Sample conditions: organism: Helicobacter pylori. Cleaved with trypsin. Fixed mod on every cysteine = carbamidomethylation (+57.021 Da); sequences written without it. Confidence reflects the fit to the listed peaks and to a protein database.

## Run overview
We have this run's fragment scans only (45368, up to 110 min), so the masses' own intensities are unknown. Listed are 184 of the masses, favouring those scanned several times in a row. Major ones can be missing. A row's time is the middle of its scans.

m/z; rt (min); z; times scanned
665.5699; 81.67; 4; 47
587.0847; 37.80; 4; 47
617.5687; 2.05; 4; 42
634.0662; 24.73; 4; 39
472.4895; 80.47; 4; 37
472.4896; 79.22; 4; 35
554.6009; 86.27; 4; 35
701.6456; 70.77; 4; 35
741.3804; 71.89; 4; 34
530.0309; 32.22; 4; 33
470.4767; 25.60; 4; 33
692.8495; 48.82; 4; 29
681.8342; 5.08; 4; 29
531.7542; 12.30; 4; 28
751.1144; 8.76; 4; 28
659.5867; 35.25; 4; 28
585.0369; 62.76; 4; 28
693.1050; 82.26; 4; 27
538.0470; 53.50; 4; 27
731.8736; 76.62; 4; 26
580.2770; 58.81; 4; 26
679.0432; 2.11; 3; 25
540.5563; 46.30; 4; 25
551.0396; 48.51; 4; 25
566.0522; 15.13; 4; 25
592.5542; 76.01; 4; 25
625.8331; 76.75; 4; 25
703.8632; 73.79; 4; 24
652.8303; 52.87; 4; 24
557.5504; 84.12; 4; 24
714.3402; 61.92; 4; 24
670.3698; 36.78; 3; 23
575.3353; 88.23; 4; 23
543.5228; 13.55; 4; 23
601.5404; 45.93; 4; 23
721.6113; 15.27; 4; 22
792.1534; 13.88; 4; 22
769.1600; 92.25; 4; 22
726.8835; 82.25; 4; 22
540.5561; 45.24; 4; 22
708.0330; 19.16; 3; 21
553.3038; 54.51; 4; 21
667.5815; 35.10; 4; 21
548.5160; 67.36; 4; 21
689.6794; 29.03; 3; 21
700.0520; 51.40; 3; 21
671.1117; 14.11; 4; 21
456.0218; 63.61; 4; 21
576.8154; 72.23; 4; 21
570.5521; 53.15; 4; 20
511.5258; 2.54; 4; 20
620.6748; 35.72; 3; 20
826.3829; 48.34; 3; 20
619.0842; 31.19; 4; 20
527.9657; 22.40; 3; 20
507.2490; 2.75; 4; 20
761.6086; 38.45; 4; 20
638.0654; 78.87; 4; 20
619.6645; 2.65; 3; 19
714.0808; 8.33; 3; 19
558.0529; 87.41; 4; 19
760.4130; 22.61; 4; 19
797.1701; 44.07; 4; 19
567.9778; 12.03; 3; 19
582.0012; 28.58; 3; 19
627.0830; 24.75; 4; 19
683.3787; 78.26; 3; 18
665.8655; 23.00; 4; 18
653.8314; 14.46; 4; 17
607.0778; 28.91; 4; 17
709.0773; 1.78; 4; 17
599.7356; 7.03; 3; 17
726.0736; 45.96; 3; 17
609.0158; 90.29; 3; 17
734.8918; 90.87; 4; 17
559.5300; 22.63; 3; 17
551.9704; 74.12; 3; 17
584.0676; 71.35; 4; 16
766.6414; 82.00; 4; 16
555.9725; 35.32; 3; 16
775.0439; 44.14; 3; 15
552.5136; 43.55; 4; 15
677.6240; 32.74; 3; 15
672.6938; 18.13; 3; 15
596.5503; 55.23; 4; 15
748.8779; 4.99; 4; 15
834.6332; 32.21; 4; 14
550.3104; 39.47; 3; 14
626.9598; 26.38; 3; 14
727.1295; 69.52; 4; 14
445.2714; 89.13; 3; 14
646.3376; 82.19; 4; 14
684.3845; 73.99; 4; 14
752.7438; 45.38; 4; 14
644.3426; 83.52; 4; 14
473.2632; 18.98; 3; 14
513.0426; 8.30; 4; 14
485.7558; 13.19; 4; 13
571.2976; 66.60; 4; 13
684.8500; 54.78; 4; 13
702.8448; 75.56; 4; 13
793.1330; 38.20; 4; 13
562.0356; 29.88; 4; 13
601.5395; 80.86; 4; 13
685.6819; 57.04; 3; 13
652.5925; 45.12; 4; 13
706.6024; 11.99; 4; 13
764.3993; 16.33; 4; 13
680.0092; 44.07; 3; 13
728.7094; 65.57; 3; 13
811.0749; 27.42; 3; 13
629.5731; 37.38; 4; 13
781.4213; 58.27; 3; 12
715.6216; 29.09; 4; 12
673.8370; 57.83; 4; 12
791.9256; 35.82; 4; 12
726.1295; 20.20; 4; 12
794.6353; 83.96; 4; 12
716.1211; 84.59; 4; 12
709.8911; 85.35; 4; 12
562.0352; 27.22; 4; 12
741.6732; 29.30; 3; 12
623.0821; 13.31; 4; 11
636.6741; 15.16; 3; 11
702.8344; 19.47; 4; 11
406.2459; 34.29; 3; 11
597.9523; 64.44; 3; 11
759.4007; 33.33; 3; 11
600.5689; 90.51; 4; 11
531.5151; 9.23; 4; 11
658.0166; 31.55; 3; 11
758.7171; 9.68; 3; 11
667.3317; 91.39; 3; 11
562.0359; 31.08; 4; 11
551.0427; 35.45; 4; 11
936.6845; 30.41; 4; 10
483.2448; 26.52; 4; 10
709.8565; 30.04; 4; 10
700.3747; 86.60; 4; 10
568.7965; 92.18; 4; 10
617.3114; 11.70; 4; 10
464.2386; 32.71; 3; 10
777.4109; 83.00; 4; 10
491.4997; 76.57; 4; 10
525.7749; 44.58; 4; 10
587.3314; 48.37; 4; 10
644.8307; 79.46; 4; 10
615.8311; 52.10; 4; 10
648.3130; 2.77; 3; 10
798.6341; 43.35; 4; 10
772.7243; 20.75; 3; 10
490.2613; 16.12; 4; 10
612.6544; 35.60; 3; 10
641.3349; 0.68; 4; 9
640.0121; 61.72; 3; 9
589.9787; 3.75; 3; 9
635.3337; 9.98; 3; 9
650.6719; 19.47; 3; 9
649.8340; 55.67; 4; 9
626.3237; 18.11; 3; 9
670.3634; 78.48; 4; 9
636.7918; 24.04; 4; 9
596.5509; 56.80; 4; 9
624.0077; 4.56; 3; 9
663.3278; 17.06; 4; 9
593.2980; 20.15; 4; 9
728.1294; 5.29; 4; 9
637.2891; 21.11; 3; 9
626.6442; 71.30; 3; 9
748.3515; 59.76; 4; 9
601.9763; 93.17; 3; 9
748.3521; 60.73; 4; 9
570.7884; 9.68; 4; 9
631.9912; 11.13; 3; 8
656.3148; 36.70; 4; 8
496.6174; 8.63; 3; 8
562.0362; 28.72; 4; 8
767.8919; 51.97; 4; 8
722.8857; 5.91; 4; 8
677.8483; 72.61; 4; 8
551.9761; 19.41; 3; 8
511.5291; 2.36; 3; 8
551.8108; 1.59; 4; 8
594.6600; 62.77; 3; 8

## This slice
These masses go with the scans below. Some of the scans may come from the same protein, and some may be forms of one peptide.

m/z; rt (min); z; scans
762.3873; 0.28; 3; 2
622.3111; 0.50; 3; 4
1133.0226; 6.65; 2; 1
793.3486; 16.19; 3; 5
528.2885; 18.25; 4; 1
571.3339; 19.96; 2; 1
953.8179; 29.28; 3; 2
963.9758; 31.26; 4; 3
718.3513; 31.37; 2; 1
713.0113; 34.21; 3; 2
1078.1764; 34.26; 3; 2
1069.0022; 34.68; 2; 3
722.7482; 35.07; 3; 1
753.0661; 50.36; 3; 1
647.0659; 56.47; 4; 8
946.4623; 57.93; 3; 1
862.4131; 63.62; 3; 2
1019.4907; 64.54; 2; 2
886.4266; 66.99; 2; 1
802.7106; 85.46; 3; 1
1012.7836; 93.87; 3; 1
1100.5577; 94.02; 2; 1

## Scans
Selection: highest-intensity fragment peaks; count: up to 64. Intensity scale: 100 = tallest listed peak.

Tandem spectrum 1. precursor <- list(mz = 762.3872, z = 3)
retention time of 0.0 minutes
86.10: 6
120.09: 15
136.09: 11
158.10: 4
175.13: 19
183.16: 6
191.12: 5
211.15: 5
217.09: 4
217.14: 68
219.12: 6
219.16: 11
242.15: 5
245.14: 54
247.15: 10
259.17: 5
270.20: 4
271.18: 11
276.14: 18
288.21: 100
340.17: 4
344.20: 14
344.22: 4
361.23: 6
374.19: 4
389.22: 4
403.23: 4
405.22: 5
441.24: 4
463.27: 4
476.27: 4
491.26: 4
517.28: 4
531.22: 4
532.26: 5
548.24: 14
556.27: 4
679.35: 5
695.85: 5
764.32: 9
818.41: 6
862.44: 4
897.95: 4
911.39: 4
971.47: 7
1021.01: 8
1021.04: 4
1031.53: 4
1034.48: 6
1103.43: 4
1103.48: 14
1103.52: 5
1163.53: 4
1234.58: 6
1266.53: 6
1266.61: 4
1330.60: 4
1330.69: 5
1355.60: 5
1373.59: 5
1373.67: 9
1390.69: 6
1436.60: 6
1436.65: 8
Peptide call: PFVFAGLYPIETDRFEDLR
Confidence: firm
From: Elongation factor 4 (lepA, O25122)
Peaks accounted for: 175.13: y1, 288.21: y2, 403.23: y3, 532.26: y4, 679.35: y5, 340.17: y5(2+), 1390.69: y11, 695.85: y11(2+), 862.44: y14(2+), 897.95: y15(2+), 971.47: y16(2+), 1021.04: y17(2+), 245.14: b2, 344.20: b3, 491.26: b4, 271.18: y2-NH3, 818.41: y6-NH3, 1034.48: y8-NH3, 1163.53: y9-NH3, 1373.67: y11-NH3, 463.27: a4, 219.12: int. FA, 242.15: int. AGL, 389.22: int. FAGL, 405.22: int. AGLY, 441.24: int. PIET, 548.24: int. DRFE

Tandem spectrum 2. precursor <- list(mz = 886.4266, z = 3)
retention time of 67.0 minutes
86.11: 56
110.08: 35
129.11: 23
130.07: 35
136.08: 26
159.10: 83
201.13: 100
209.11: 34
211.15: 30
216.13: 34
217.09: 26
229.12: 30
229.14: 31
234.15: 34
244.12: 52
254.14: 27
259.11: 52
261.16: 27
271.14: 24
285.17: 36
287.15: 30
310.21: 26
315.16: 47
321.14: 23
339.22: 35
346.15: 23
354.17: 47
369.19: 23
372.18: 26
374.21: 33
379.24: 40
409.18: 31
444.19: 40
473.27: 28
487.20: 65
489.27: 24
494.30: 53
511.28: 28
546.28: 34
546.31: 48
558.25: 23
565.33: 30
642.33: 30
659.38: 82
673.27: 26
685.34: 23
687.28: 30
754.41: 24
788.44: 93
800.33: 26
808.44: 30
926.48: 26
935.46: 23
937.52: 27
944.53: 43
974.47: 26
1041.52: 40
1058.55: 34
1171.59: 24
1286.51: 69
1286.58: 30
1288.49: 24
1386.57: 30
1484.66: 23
Peptide call: YPIVSIEDGLSEDDWEGWAFLSK via the M+1 peak
Confidence: good
From: Enolase (eno, P48285)
Peaks accounted for: 234.15: y2, 494.30: y4, 565.33: y5, 808.44: y7, 374.21: b3, 473.27: b4, 974.47: b9, 216.13: y2-H2O

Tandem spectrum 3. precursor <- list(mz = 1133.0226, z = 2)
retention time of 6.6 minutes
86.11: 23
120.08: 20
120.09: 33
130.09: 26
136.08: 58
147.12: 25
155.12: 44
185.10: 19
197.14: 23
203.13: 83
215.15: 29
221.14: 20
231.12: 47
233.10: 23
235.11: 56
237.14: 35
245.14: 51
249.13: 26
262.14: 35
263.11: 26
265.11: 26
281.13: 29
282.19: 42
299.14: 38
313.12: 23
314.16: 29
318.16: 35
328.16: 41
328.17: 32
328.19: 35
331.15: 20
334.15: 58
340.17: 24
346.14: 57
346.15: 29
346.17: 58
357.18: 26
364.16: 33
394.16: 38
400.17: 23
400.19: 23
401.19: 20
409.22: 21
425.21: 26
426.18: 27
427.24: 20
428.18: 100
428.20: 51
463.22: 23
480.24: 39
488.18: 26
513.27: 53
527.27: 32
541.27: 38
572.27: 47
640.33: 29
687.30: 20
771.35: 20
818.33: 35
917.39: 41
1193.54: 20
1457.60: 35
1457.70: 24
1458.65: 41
Peptide call: VMLTYSLPSNEIVMDFYDK
Confidence: good
From: Elongation factor 4 (lepA, O25122)
Peaks accounted for: 147.12: y1, 262.14: y2, 425.21: y3, 572.27: y4, 687.30: y5, 818.33: y6, 917.39: y7, 1457.70: y12, 231.12: b2, 427.24: b4-H2O, 203.13: a2, 120.08: Imm-F

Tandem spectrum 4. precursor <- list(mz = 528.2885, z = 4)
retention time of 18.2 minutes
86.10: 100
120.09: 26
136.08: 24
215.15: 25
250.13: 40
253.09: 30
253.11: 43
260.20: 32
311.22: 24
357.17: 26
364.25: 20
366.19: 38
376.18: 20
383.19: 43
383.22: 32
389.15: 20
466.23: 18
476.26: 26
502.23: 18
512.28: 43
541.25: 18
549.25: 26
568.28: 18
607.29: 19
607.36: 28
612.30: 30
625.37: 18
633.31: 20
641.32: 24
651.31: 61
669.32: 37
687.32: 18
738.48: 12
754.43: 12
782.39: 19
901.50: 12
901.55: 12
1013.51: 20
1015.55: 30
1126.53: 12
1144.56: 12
Peptide call: TPGLDGAGIALENYLLHDKI
Confidence: firm
From: Glucokinase (glk, O25731)
Peaks accounted for: 260.20: y2, 512.28: y4, 625.37: y5, 738.48: y6, 901.50: y7, 1015.55: y8, 1144.56: y9, 541.25: b6, 612.30: b7, 669.32: b8, 782.39: b9, 607.36: y5-H2O, 466.23: b5-H2O, 651.31: b8-H2O, 641.32: a8, 357.17: int. LEN, 383.19: int. PGLD

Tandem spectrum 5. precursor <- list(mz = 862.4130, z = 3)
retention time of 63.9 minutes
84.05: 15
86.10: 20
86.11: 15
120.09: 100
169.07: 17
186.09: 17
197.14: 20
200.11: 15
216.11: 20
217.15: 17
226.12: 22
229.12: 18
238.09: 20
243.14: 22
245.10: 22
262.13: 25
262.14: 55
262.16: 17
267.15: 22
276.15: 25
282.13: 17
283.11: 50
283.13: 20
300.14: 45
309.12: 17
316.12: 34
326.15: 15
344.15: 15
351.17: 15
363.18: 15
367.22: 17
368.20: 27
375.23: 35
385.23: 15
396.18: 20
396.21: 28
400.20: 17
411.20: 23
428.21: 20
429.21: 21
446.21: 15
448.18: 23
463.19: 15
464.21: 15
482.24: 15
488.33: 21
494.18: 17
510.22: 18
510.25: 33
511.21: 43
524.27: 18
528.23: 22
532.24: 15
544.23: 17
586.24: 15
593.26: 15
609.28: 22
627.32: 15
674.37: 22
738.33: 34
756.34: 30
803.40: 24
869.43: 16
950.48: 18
Peptide call: QGNLDVELEFFQTNFEGEIIDK
Confidence: firm
From: 3-dehydroquinate dehydratase (aroQ, Q48255)
Peaks accounted for: 262.14: y2, 375.23: y3, 488.33: y4, 674.37: y6, 803.40: y7, 950.48: y8, 186.09: b2, 300.14: b3, 528.23: b5, 627.32: b6, 756.34: b7, 869.43: b8, 524.27: y9-NH3(2+), 169.07: b2-NH3, 282.13: b3-H2O, 283.11: b3-NH3, 396.18: b4-NH3, 510.22: b5-H2O, 511.21: b5-NH3, 609.28: b6-H2O, 738.33: b7-H2O, 316.12: int. EGE, 344.15: int. DVE, 448.18: int. NFEG, 463.19: int. FEGE

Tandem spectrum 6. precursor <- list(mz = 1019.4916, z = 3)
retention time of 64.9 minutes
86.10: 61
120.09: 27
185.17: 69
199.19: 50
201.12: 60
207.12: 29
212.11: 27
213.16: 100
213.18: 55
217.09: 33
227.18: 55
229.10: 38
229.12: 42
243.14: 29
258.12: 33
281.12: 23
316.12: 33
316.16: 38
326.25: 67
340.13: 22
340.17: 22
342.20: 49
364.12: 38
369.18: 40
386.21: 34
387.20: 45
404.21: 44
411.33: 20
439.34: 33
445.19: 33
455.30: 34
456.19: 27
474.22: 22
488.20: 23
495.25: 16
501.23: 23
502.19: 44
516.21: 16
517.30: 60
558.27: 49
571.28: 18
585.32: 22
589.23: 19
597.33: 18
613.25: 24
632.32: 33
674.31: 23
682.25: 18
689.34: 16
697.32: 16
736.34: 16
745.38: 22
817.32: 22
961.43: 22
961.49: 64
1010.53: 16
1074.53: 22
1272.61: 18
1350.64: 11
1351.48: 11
Peptide call: unidentified

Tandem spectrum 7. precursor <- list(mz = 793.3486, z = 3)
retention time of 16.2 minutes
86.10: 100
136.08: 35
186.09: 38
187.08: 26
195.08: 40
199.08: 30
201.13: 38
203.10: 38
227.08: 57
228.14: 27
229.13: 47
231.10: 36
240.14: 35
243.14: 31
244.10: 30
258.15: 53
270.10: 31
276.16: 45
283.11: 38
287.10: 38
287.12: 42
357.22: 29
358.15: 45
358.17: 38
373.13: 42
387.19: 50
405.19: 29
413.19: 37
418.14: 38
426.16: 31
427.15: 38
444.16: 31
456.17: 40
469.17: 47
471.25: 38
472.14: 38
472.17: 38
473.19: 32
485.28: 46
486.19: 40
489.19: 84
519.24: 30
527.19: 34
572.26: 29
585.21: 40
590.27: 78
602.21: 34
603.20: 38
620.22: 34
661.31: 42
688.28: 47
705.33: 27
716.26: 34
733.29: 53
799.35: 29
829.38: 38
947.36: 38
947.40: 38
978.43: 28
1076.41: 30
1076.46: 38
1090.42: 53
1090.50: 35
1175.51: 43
Peptide call: MDGNMAILEDIVEGNDAANEEK
Confidence: firm
From: a variant or close relative of Neuraminyllactose-binding hemagglutinin (HPATCC43504_01196, A0AAD1G3T1)
Peaks accounted for: 276.16: y2, 405.19: y3, 203.10: y3(2+), 519.24: y4, 590.27: y5, 661.31: y6, 947.40: y9, 1076.46: y10, 1175.51: y11, 418.14: b4, 620.22: b6, 733.29: b7, 1090.42: b10, 258.15: y2-H2O, 387.19: y3-H2O, 572.26: y5-H2O, 287.12: y5-NH3(2+), 602.21: b6-H2O, 603.20: b6-NH3, 716.26: b7-NH3, 829.38: b8-NH3, 287.10: int. DGN, 358.15: int. LED, 373.13: int. NEE

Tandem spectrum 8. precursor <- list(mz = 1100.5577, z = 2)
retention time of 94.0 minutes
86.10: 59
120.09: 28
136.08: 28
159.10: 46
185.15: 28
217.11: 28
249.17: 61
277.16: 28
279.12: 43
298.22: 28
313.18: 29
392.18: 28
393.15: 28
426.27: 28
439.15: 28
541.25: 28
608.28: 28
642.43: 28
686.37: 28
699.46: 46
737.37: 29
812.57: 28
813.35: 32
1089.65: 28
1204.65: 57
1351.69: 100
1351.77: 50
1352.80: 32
Peptide call: ALIYDSWFDNYLGALALVR
Confidence: good
From: Elongation factor 4 (lepA, O25122)
Peaks accounted for: 642.43: y6, 699.46: y7, 812.57: y8, 1089.65: y10, 1204.65: y11, 1351.77: y12, 298.22: b3, 392.18: int. IYD, 393.15: int. DNY

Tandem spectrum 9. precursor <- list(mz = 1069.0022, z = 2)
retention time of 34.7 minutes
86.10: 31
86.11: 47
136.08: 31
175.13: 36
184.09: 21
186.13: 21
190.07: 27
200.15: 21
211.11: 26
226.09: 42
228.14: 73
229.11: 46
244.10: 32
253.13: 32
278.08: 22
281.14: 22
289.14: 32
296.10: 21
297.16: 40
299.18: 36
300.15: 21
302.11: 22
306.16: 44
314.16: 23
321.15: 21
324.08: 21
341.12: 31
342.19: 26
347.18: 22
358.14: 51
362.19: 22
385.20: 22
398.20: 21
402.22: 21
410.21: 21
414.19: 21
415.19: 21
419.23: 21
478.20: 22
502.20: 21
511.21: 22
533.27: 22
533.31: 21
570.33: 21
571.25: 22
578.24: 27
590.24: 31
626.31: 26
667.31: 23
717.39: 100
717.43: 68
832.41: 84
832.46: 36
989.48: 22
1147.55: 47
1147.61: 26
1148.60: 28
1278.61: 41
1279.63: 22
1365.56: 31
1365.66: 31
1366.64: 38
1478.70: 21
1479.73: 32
Peptide call: INNESTLSMSIDDAINLMR
Confidence: firm
From: PDZ domain-containing protein (F7218_02155, A0A7K1NZ75)
Peaks accounted for: 306.16: y2, 419.23: y3, 533.31: y4, 717.39: y6, 832.41: y7, 1147.55: y10, 1278.61: y11, 1365.66: y12, 1478.70: y13, 228.14: b2, 289.14: y2-NH3, 402.22: y3-NH3, 211.11: b2-NH3, 200.15: a2, 300.15: int. DAI, 414.19: int. DAIN, 1279.63: y11 isotope

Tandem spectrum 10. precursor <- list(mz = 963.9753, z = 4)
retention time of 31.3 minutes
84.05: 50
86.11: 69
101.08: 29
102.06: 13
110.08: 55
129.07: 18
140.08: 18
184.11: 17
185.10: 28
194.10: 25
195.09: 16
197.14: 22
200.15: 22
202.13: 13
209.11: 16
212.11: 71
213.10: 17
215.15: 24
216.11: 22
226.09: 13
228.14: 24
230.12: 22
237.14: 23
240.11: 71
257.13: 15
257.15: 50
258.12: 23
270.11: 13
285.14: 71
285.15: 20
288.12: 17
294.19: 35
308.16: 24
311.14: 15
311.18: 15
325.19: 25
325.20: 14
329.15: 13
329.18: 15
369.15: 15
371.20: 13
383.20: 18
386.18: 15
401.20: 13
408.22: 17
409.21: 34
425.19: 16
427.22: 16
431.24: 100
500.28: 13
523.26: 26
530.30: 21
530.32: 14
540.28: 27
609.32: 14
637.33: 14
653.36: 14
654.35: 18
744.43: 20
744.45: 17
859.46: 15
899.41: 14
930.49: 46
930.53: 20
Peptide call: ETITNLNNSIAHFGTQEQQIQQAENIADTLVHFK
Confidence: tentative
From: a variant or close relative of Adhesin-binding fucosylated histo-blood group antigen (babB, Q7WV77), if the peptide is right
Peaks accounted for: 431.24: y3, 530.30: y4, 744.43: y6, 859.46: y7, 930.49: y8, 654.35: b6-H2O, 401.20: int. IADT, 409.21: int. SIAH

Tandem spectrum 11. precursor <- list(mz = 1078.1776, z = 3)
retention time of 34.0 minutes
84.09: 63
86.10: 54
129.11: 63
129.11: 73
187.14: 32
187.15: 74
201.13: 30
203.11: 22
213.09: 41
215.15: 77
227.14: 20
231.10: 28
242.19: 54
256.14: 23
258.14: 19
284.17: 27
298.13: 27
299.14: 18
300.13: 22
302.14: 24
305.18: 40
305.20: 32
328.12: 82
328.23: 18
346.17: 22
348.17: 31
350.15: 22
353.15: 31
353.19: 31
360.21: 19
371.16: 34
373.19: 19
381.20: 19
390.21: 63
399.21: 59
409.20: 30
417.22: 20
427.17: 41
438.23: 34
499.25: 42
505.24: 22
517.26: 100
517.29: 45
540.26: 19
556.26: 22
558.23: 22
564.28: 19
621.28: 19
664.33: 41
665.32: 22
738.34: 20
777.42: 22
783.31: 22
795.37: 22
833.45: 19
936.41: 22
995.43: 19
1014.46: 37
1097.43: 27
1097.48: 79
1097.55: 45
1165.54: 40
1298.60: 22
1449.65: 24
Peptide call: TLLKPDDVM[Oxidation]DGVASMIHEVGIEAMFPDGTK
Confidence: tentative
Lower-ranked matches: TLLKPDDVMDGVASM[Oxidation]IHEVGIEAMFPDGTK (speculative)
From: Urease subunit alpha (ureA, P14916), if the peptide is right
Peaks accounted for, assuming the first: 305.18: y3, 517.26: y5, 664.33: y6, 795.37: y7, 995.43: y9, 1165.54: y11, 328.23: b3, 129.11: y1-H2O, 499.25: y5-H2O, 564.28: b10-NH3(2+), 187.14: a2

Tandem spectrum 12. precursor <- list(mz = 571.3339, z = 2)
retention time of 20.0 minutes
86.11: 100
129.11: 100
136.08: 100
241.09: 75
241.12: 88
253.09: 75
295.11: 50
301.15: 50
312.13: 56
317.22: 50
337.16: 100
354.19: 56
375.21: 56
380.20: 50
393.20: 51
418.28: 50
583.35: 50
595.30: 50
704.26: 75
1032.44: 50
Peptide call: no peptide assigned

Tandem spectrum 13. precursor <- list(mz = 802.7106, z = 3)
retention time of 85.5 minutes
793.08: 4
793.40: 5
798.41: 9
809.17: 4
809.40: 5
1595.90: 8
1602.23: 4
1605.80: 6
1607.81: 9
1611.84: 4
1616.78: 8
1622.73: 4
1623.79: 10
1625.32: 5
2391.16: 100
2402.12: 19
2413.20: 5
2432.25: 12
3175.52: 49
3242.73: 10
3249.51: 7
Peptide call: unknown

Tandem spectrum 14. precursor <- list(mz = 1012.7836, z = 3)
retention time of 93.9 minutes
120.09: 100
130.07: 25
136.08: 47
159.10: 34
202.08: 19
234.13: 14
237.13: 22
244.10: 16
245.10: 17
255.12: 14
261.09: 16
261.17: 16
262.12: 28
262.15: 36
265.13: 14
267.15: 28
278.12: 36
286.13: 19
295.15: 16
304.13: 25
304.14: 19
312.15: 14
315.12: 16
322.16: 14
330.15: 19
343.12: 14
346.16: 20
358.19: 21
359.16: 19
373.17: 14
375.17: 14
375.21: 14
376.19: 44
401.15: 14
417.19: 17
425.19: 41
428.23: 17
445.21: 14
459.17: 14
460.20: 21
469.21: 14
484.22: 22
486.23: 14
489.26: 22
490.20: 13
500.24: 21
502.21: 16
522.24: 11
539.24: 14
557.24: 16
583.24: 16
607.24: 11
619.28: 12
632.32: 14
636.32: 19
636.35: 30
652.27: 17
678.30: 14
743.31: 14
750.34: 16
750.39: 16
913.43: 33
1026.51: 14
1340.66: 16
Peptide call: SSFFNSASDVWTYGFGADALYNFINDK
Confidence: good
From: Adhesin-binding fucosylated histo-blood group antigen (babB, Q7WV77)
Peaks accounted for: 262.15: y2, 376.19: y3, 489.26: y4, 636.35: y5, 750.39: y6, 913.43: y7, 1026.51: y8, 1340.66: y12, 469.21: b4, 583.24: b5, 359.16: y3-NH3, 304.13: b3-H2O, 652.27: b6-H2O, 262.12: int. GFG, 373.17: int. ASDV, 375.21: int. NFI

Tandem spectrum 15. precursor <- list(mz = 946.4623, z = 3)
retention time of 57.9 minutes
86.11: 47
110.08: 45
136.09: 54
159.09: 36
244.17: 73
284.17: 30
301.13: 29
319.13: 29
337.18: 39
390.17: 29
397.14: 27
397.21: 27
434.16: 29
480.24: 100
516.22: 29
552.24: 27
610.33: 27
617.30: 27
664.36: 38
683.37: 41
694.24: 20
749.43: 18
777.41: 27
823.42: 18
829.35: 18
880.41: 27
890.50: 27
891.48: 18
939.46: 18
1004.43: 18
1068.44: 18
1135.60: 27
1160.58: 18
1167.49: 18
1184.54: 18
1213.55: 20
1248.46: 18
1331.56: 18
Peptide call: none found

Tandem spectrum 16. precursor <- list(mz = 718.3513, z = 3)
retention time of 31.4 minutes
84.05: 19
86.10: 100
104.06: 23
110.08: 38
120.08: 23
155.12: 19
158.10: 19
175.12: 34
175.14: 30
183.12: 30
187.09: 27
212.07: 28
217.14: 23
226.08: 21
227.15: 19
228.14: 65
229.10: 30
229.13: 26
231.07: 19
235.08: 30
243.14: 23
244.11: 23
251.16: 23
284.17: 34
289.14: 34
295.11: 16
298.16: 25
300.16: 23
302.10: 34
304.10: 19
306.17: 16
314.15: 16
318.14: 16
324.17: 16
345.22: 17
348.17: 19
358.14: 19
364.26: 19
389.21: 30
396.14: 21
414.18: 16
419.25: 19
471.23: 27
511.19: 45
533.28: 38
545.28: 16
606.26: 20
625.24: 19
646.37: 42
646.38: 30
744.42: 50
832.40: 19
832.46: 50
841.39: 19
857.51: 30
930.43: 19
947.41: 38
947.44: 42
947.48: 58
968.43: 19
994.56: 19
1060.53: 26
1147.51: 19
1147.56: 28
Compared with scan 9, this peptide measures about 16.04 Da heavier. The peaks in common include scan 9's b2, y2 and y10.
Peptide call: INNESTLSM[Oxidation]SIDDAINLMR
Confidence: firm
From: PDZ domain-containing protein (F7218_02155, A0A7K1NZ75)
Peaks accounted for: 175.12: y1, 306.17: y2, 419.25: y3, 533.28: y4, 646.37: y5, 832.46: y7, 947.48: y8, 1060.53: y9, 1147.56: y10, 228.14: b2, 471.23: b4, 158.10: y1-NH3, 289.14: y2-NH3, 930.43: y8-NH3, 324.17: b3-H2O, 841.39: b8-H2O, 300.16: int. DAI, 302.10: int. DDA, 318.14: int. EST, 348.17: int. LSM[Oxidation], 358.14: int. NNE, 389.21: int. STLS

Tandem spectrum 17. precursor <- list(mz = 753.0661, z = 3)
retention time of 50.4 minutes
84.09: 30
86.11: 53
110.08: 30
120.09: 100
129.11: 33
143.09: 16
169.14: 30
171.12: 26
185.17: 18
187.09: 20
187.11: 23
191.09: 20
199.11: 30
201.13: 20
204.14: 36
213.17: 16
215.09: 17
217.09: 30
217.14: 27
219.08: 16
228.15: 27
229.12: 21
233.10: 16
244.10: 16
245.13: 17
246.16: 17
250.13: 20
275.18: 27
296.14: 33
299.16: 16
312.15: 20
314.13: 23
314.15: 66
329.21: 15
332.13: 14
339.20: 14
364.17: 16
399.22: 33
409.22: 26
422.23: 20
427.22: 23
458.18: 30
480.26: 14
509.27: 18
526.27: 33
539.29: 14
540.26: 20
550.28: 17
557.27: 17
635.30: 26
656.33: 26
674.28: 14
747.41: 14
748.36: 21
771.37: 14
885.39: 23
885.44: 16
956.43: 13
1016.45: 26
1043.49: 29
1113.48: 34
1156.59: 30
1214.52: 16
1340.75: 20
Peptide call: KLNYVEAVALISAHIMEEAR
Confidence: good
From: Urease subunit alpha (ureA, P14916)
Peaks accounted for: 246.16: y2, 635.30: y5, 748.36: y6, 885.44: y7, 956.43: y8, 1043.49: y9, 1156.59: y10, 1340.75: y12, 747.41: b6, 228.15: y2-H2O, 229.12: y2-NH3, 244.10: y4-NH3(2+), 339.20: b3-NH3

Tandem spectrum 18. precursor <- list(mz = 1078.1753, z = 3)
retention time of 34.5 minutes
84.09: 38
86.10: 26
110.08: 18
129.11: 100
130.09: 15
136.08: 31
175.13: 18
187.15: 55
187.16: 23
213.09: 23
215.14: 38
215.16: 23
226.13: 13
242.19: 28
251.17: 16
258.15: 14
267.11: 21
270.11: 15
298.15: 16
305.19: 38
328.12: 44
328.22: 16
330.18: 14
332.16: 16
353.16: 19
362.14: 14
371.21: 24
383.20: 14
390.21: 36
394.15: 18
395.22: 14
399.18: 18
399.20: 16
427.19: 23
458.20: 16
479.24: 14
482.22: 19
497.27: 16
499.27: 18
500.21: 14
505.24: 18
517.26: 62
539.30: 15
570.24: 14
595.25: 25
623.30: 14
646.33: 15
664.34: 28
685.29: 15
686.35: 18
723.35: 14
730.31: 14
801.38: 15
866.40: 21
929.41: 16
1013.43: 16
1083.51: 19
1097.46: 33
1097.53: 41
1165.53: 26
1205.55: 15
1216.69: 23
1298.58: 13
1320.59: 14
Peptide call: TLLKPDDVM[Oxidation]DGVASMIHEVGIEAMFPDGTK
Confidence: fair
Lower-ranked matches: TLLKPDDVMDGVASM[Oxidation]IHEVGIEAMFPDGTK (speculative)
From: Urease subunit alpha (ureA, P14916)
Peaks accounted for, assuming the first: 305.19: y3, 517.26: y5, 664.34: y6, 866.40: y8, 1165.53: y11, 215.14: b2, 328.22: b3, 686.35: b13(2+), 499.27: y5-H2O, 646.33: y6-H2O, 383.20: b7-H2O(2+), 270.11: int. PDG, 332.16: int. SMI, 362.14: int. DVM[Oxidation]

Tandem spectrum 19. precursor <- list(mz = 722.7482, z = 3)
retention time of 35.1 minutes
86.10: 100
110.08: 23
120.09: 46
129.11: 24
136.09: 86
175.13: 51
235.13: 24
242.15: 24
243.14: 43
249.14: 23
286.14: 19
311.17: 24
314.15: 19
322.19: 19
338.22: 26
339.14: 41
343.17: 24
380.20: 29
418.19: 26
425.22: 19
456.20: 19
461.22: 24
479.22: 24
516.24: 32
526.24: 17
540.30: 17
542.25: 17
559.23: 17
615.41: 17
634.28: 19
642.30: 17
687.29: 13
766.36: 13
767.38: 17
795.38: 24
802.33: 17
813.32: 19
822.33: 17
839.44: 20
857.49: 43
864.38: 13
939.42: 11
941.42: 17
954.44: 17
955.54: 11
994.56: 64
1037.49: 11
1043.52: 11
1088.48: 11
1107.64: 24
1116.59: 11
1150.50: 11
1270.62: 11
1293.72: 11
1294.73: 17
Peptide call: unassigned

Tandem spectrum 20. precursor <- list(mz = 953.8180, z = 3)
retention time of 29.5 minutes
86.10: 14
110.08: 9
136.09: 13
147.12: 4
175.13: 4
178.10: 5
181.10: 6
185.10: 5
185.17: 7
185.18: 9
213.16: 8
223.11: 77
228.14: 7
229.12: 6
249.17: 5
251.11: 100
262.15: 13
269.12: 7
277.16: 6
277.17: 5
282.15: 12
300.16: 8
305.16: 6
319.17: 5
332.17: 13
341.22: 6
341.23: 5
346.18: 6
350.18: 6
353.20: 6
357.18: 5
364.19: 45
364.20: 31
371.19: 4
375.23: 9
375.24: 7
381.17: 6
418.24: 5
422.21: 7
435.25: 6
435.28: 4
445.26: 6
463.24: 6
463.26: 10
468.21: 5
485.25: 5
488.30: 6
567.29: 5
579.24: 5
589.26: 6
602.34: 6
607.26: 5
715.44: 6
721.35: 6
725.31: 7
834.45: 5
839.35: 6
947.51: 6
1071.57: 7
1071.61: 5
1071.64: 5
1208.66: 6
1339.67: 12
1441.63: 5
Peptide call: SYLVVPTTANFNNVMHGGELLNLLDK
Confidence: good
From: Protein VdlD (vdlD, P0A0Q7)
Peaks accounted for: 262.15: y2, 375.23: y3, 488.30: y4, 602.34: y5, 715.44: y6, 1071.61: y10, 1208.66: y11, 1339.67: y12, 251.11: b2, 364.19: b3, 463.26: b4, 346.18: b3-H2O, 445.26: b4-H2O, 223.11: a2, 185.17: int. LV-CO, 213.16: int. LV, 229.12: int. LD, 277.16: int. YL, 341.22: int. LLN, 357.18: int. GGEL, 371.19: int. PTTA

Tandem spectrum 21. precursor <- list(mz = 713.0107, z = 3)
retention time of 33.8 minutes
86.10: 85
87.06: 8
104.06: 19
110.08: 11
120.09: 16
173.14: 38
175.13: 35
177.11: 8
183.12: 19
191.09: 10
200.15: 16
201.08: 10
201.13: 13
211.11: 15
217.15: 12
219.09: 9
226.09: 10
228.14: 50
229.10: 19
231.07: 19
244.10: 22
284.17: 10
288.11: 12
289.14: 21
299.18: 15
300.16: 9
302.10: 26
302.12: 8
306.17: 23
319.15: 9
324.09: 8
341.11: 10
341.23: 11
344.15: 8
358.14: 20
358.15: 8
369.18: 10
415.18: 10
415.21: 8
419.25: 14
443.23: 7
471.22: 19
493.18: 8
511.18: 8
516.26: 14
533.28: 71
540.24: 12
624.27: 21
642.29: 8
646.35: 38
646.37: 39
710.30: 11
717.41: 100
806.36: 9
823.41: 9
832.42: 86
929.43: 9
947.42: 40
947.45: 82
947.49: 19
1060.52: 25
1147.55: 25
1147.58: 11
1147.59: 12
The same neutral mass as scan 9, in a different charge state. The peaks in common include that scan's b2, y2, y6, y7 and y10.
Peptide call: INNESTLSMSIDDAINLMR
Confidence: firm
From: PDZ domain-containing protein (F7218_02155, A0A7K1NZ75)
Peaks accounted for: 175.13: y1, 306.17: y2, 419.25: y3, 533.28: y4, 646.37: y5, 717.41: y6, 832.42: y7, 947.45: y8, 1060.52: y9, 1147.58: y10, 228.14: b2, 471.22: b4, 289.14: y2-NH3, 516.26: y4-NH3, 929.43: y8-H2O, 211.11: b2-NH3, 540.24: b5-H2O, 642.29: b6-NH3, 200.15: a2, 443.23: a4, 300.16: int. DAI, 302.10: int. DDA, 358.14: int. NNE, 415.18: int. IDDA

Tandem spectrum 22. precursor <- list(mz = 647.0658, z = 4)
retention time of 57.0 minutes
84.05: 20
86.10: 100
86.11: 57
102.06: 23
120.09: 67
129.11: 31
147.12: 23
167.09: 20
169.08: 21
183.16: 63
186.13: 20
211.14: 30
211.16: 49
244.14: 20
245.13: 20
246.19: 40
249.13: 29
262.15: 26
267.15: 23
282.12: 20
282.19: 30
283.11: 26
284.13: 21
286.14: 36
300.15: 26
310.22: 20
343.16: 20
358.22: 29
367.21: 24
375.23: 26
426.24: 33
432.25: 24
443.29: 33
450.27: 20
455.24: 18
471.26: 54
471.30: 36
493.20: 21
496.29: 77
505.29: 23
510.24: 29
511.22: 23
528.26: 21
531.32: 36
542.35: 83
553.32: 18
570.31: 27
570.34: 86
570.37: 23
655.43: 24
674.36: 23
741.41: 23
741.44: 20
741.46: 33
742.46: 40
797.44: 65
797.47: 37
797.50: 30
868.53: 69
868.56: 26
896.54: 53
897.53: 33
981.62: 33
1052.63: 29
The same neutral mass as scan 5, at another charge, but 7 min earlier. The peaks in common include scan 5's y2, y3 and y6.
Peptide call: QGNLDVELEFFQTNFEGEIIDK
Confidence: tentative
From: 3-dehydroquinate dehydratase (aroQ, Q48255), if the peptide is right
Peaks accounted for: 262.15: y2, 375.23: y3, 674.36: y6, 528.26: b5, 471.30: y4-NH3, 282.12: b3-H2O, 283.11: b3-NH3, 510.24: b5-H2O, 511.22: b5-NH3

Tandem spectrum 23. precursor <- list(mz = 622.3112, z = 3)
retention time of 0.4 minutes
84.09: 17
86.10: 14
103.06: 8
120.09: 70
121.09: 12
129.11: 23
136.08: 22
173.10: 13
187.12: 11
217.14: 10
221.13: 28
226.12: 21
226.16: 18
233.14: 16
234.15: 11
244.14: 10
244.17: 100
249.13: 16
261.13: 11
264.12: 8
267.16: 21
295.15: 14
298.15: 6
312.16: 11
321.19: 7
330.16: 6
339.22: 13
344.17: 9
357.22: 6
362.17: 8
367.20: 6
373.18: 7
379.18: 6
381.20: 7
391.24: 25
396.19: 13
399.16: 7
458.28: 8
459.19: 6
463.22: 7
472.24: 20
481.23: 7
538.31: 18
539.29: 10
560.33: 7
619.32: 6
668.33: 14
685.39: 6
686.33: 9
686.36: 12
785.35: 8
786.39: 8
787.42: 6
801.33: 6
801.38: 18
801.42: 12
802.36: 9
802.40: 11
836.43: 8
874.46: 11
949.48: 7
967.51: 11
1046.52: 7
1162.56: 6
Peptide call: EAFDKIDPYTFFFPK
Confidence: firm
From: HomB (homB, B6RSE4)
Peaks accounted for: 244.17: y2, 391.24: y3, 538.31: y4, 685.39: y5, 949.48: y7, 129.11: y1-H2O, 330.16: b3-H2O, 686.36: b6-H2O, 344.17: b6-NH3(2+), 801.38: b7-H2O, 802.36: b7-NH3, 1162.56: b10-H2O, 802.40: b13-H2O(2+), 173.10: a2, 357.22: int. DKI, 362.17: int. PYT, 136.08: Imm-Y

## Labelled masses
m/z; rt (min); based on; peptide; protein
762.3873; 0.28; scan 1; PFVFAGLYPIETDRFEDLR; lepA
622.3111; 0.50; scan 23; EAFDKIDPYTFFFPK; homB
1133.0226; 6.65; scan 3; VMLTYSLPSNEIVMDFYDK; lepA
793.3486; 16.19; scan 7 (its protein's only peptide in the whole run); MDGNMAILEDIVEGNDAANEEK; a variant or close relative of Neuraminyllactose-binding hemagglutinin (A0AAD1G3T1) (rests on one peptide)
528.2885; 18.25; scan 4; TPGLDGAGIALENYLLHDKI; glk
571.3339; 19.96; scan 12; unknown; -
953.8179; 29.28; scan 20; SYLVVPTTANFNNVMHGGELLNLLDK; vdlD
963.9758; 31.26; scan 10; ETITNLNNSIAHFGTQEQQIQQAENIADTLVHFK (uncertain); a variant or close relative of babB, if the peptide is right
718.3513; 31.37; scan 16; INNESTLSM[Oxidation]SIDDAINLMR; PDZ domain-containing protein (A0A7K1NZ75)
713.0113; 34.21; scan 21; INNESTLSMSIDDAINLMR; PDZ domain-containing protein (A0A7K1NZ75)
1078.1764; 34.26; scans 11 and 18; TLLKPDDVM[Oxidation]DGVASMIHEVGIEAMFPDGTK (site uncertain); ureA
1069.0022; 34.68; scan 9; INNESTLSMSIDDAINLMR; PDZ domain-containing protein (A0A7K1NZ75)
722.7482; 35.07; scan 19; unknown; -
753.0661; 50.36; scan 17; KLNYVEAVALISAHIMEEAR; ureA
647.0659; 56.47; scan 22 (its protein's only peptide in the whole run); QGNLDVELEFFQTNFEGEIIDK (uncertain); aroQ, if the peptide is right (rests on one peptide)
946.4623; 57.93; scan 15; unknown; -
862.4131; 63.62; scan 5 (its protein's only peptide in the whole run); QGNLDVELEFFQTNFEGEIIDK; aroQ (rests on one peptide)
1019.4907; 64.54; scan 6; unknown; -
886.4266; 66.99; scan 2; YPIVSIEDGLSEDDWEGWAFLSK via the M+1 peak; eno
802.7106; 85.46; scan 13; unknown; -
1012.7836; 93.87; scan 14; SSFFNSASDVWTYGFGADALYNFINDK; babB
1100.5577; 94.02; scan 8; ALIYDSWFDNYLGALALVR; lepA

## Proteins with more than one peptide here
- Scans 1, 3 and 8: 3 peptides of Elongation factor 4 (lepA, O25122). These scans cover residues 198-216, 299-317 and 446-464 of its 602 residues.
- Scans 17 and 18: 2 peptides of Urease subunit alpha (ureA, P14916). These scans cover residues 29-48 and 63-92 of its 238 residues. Scan 11 may belong here too.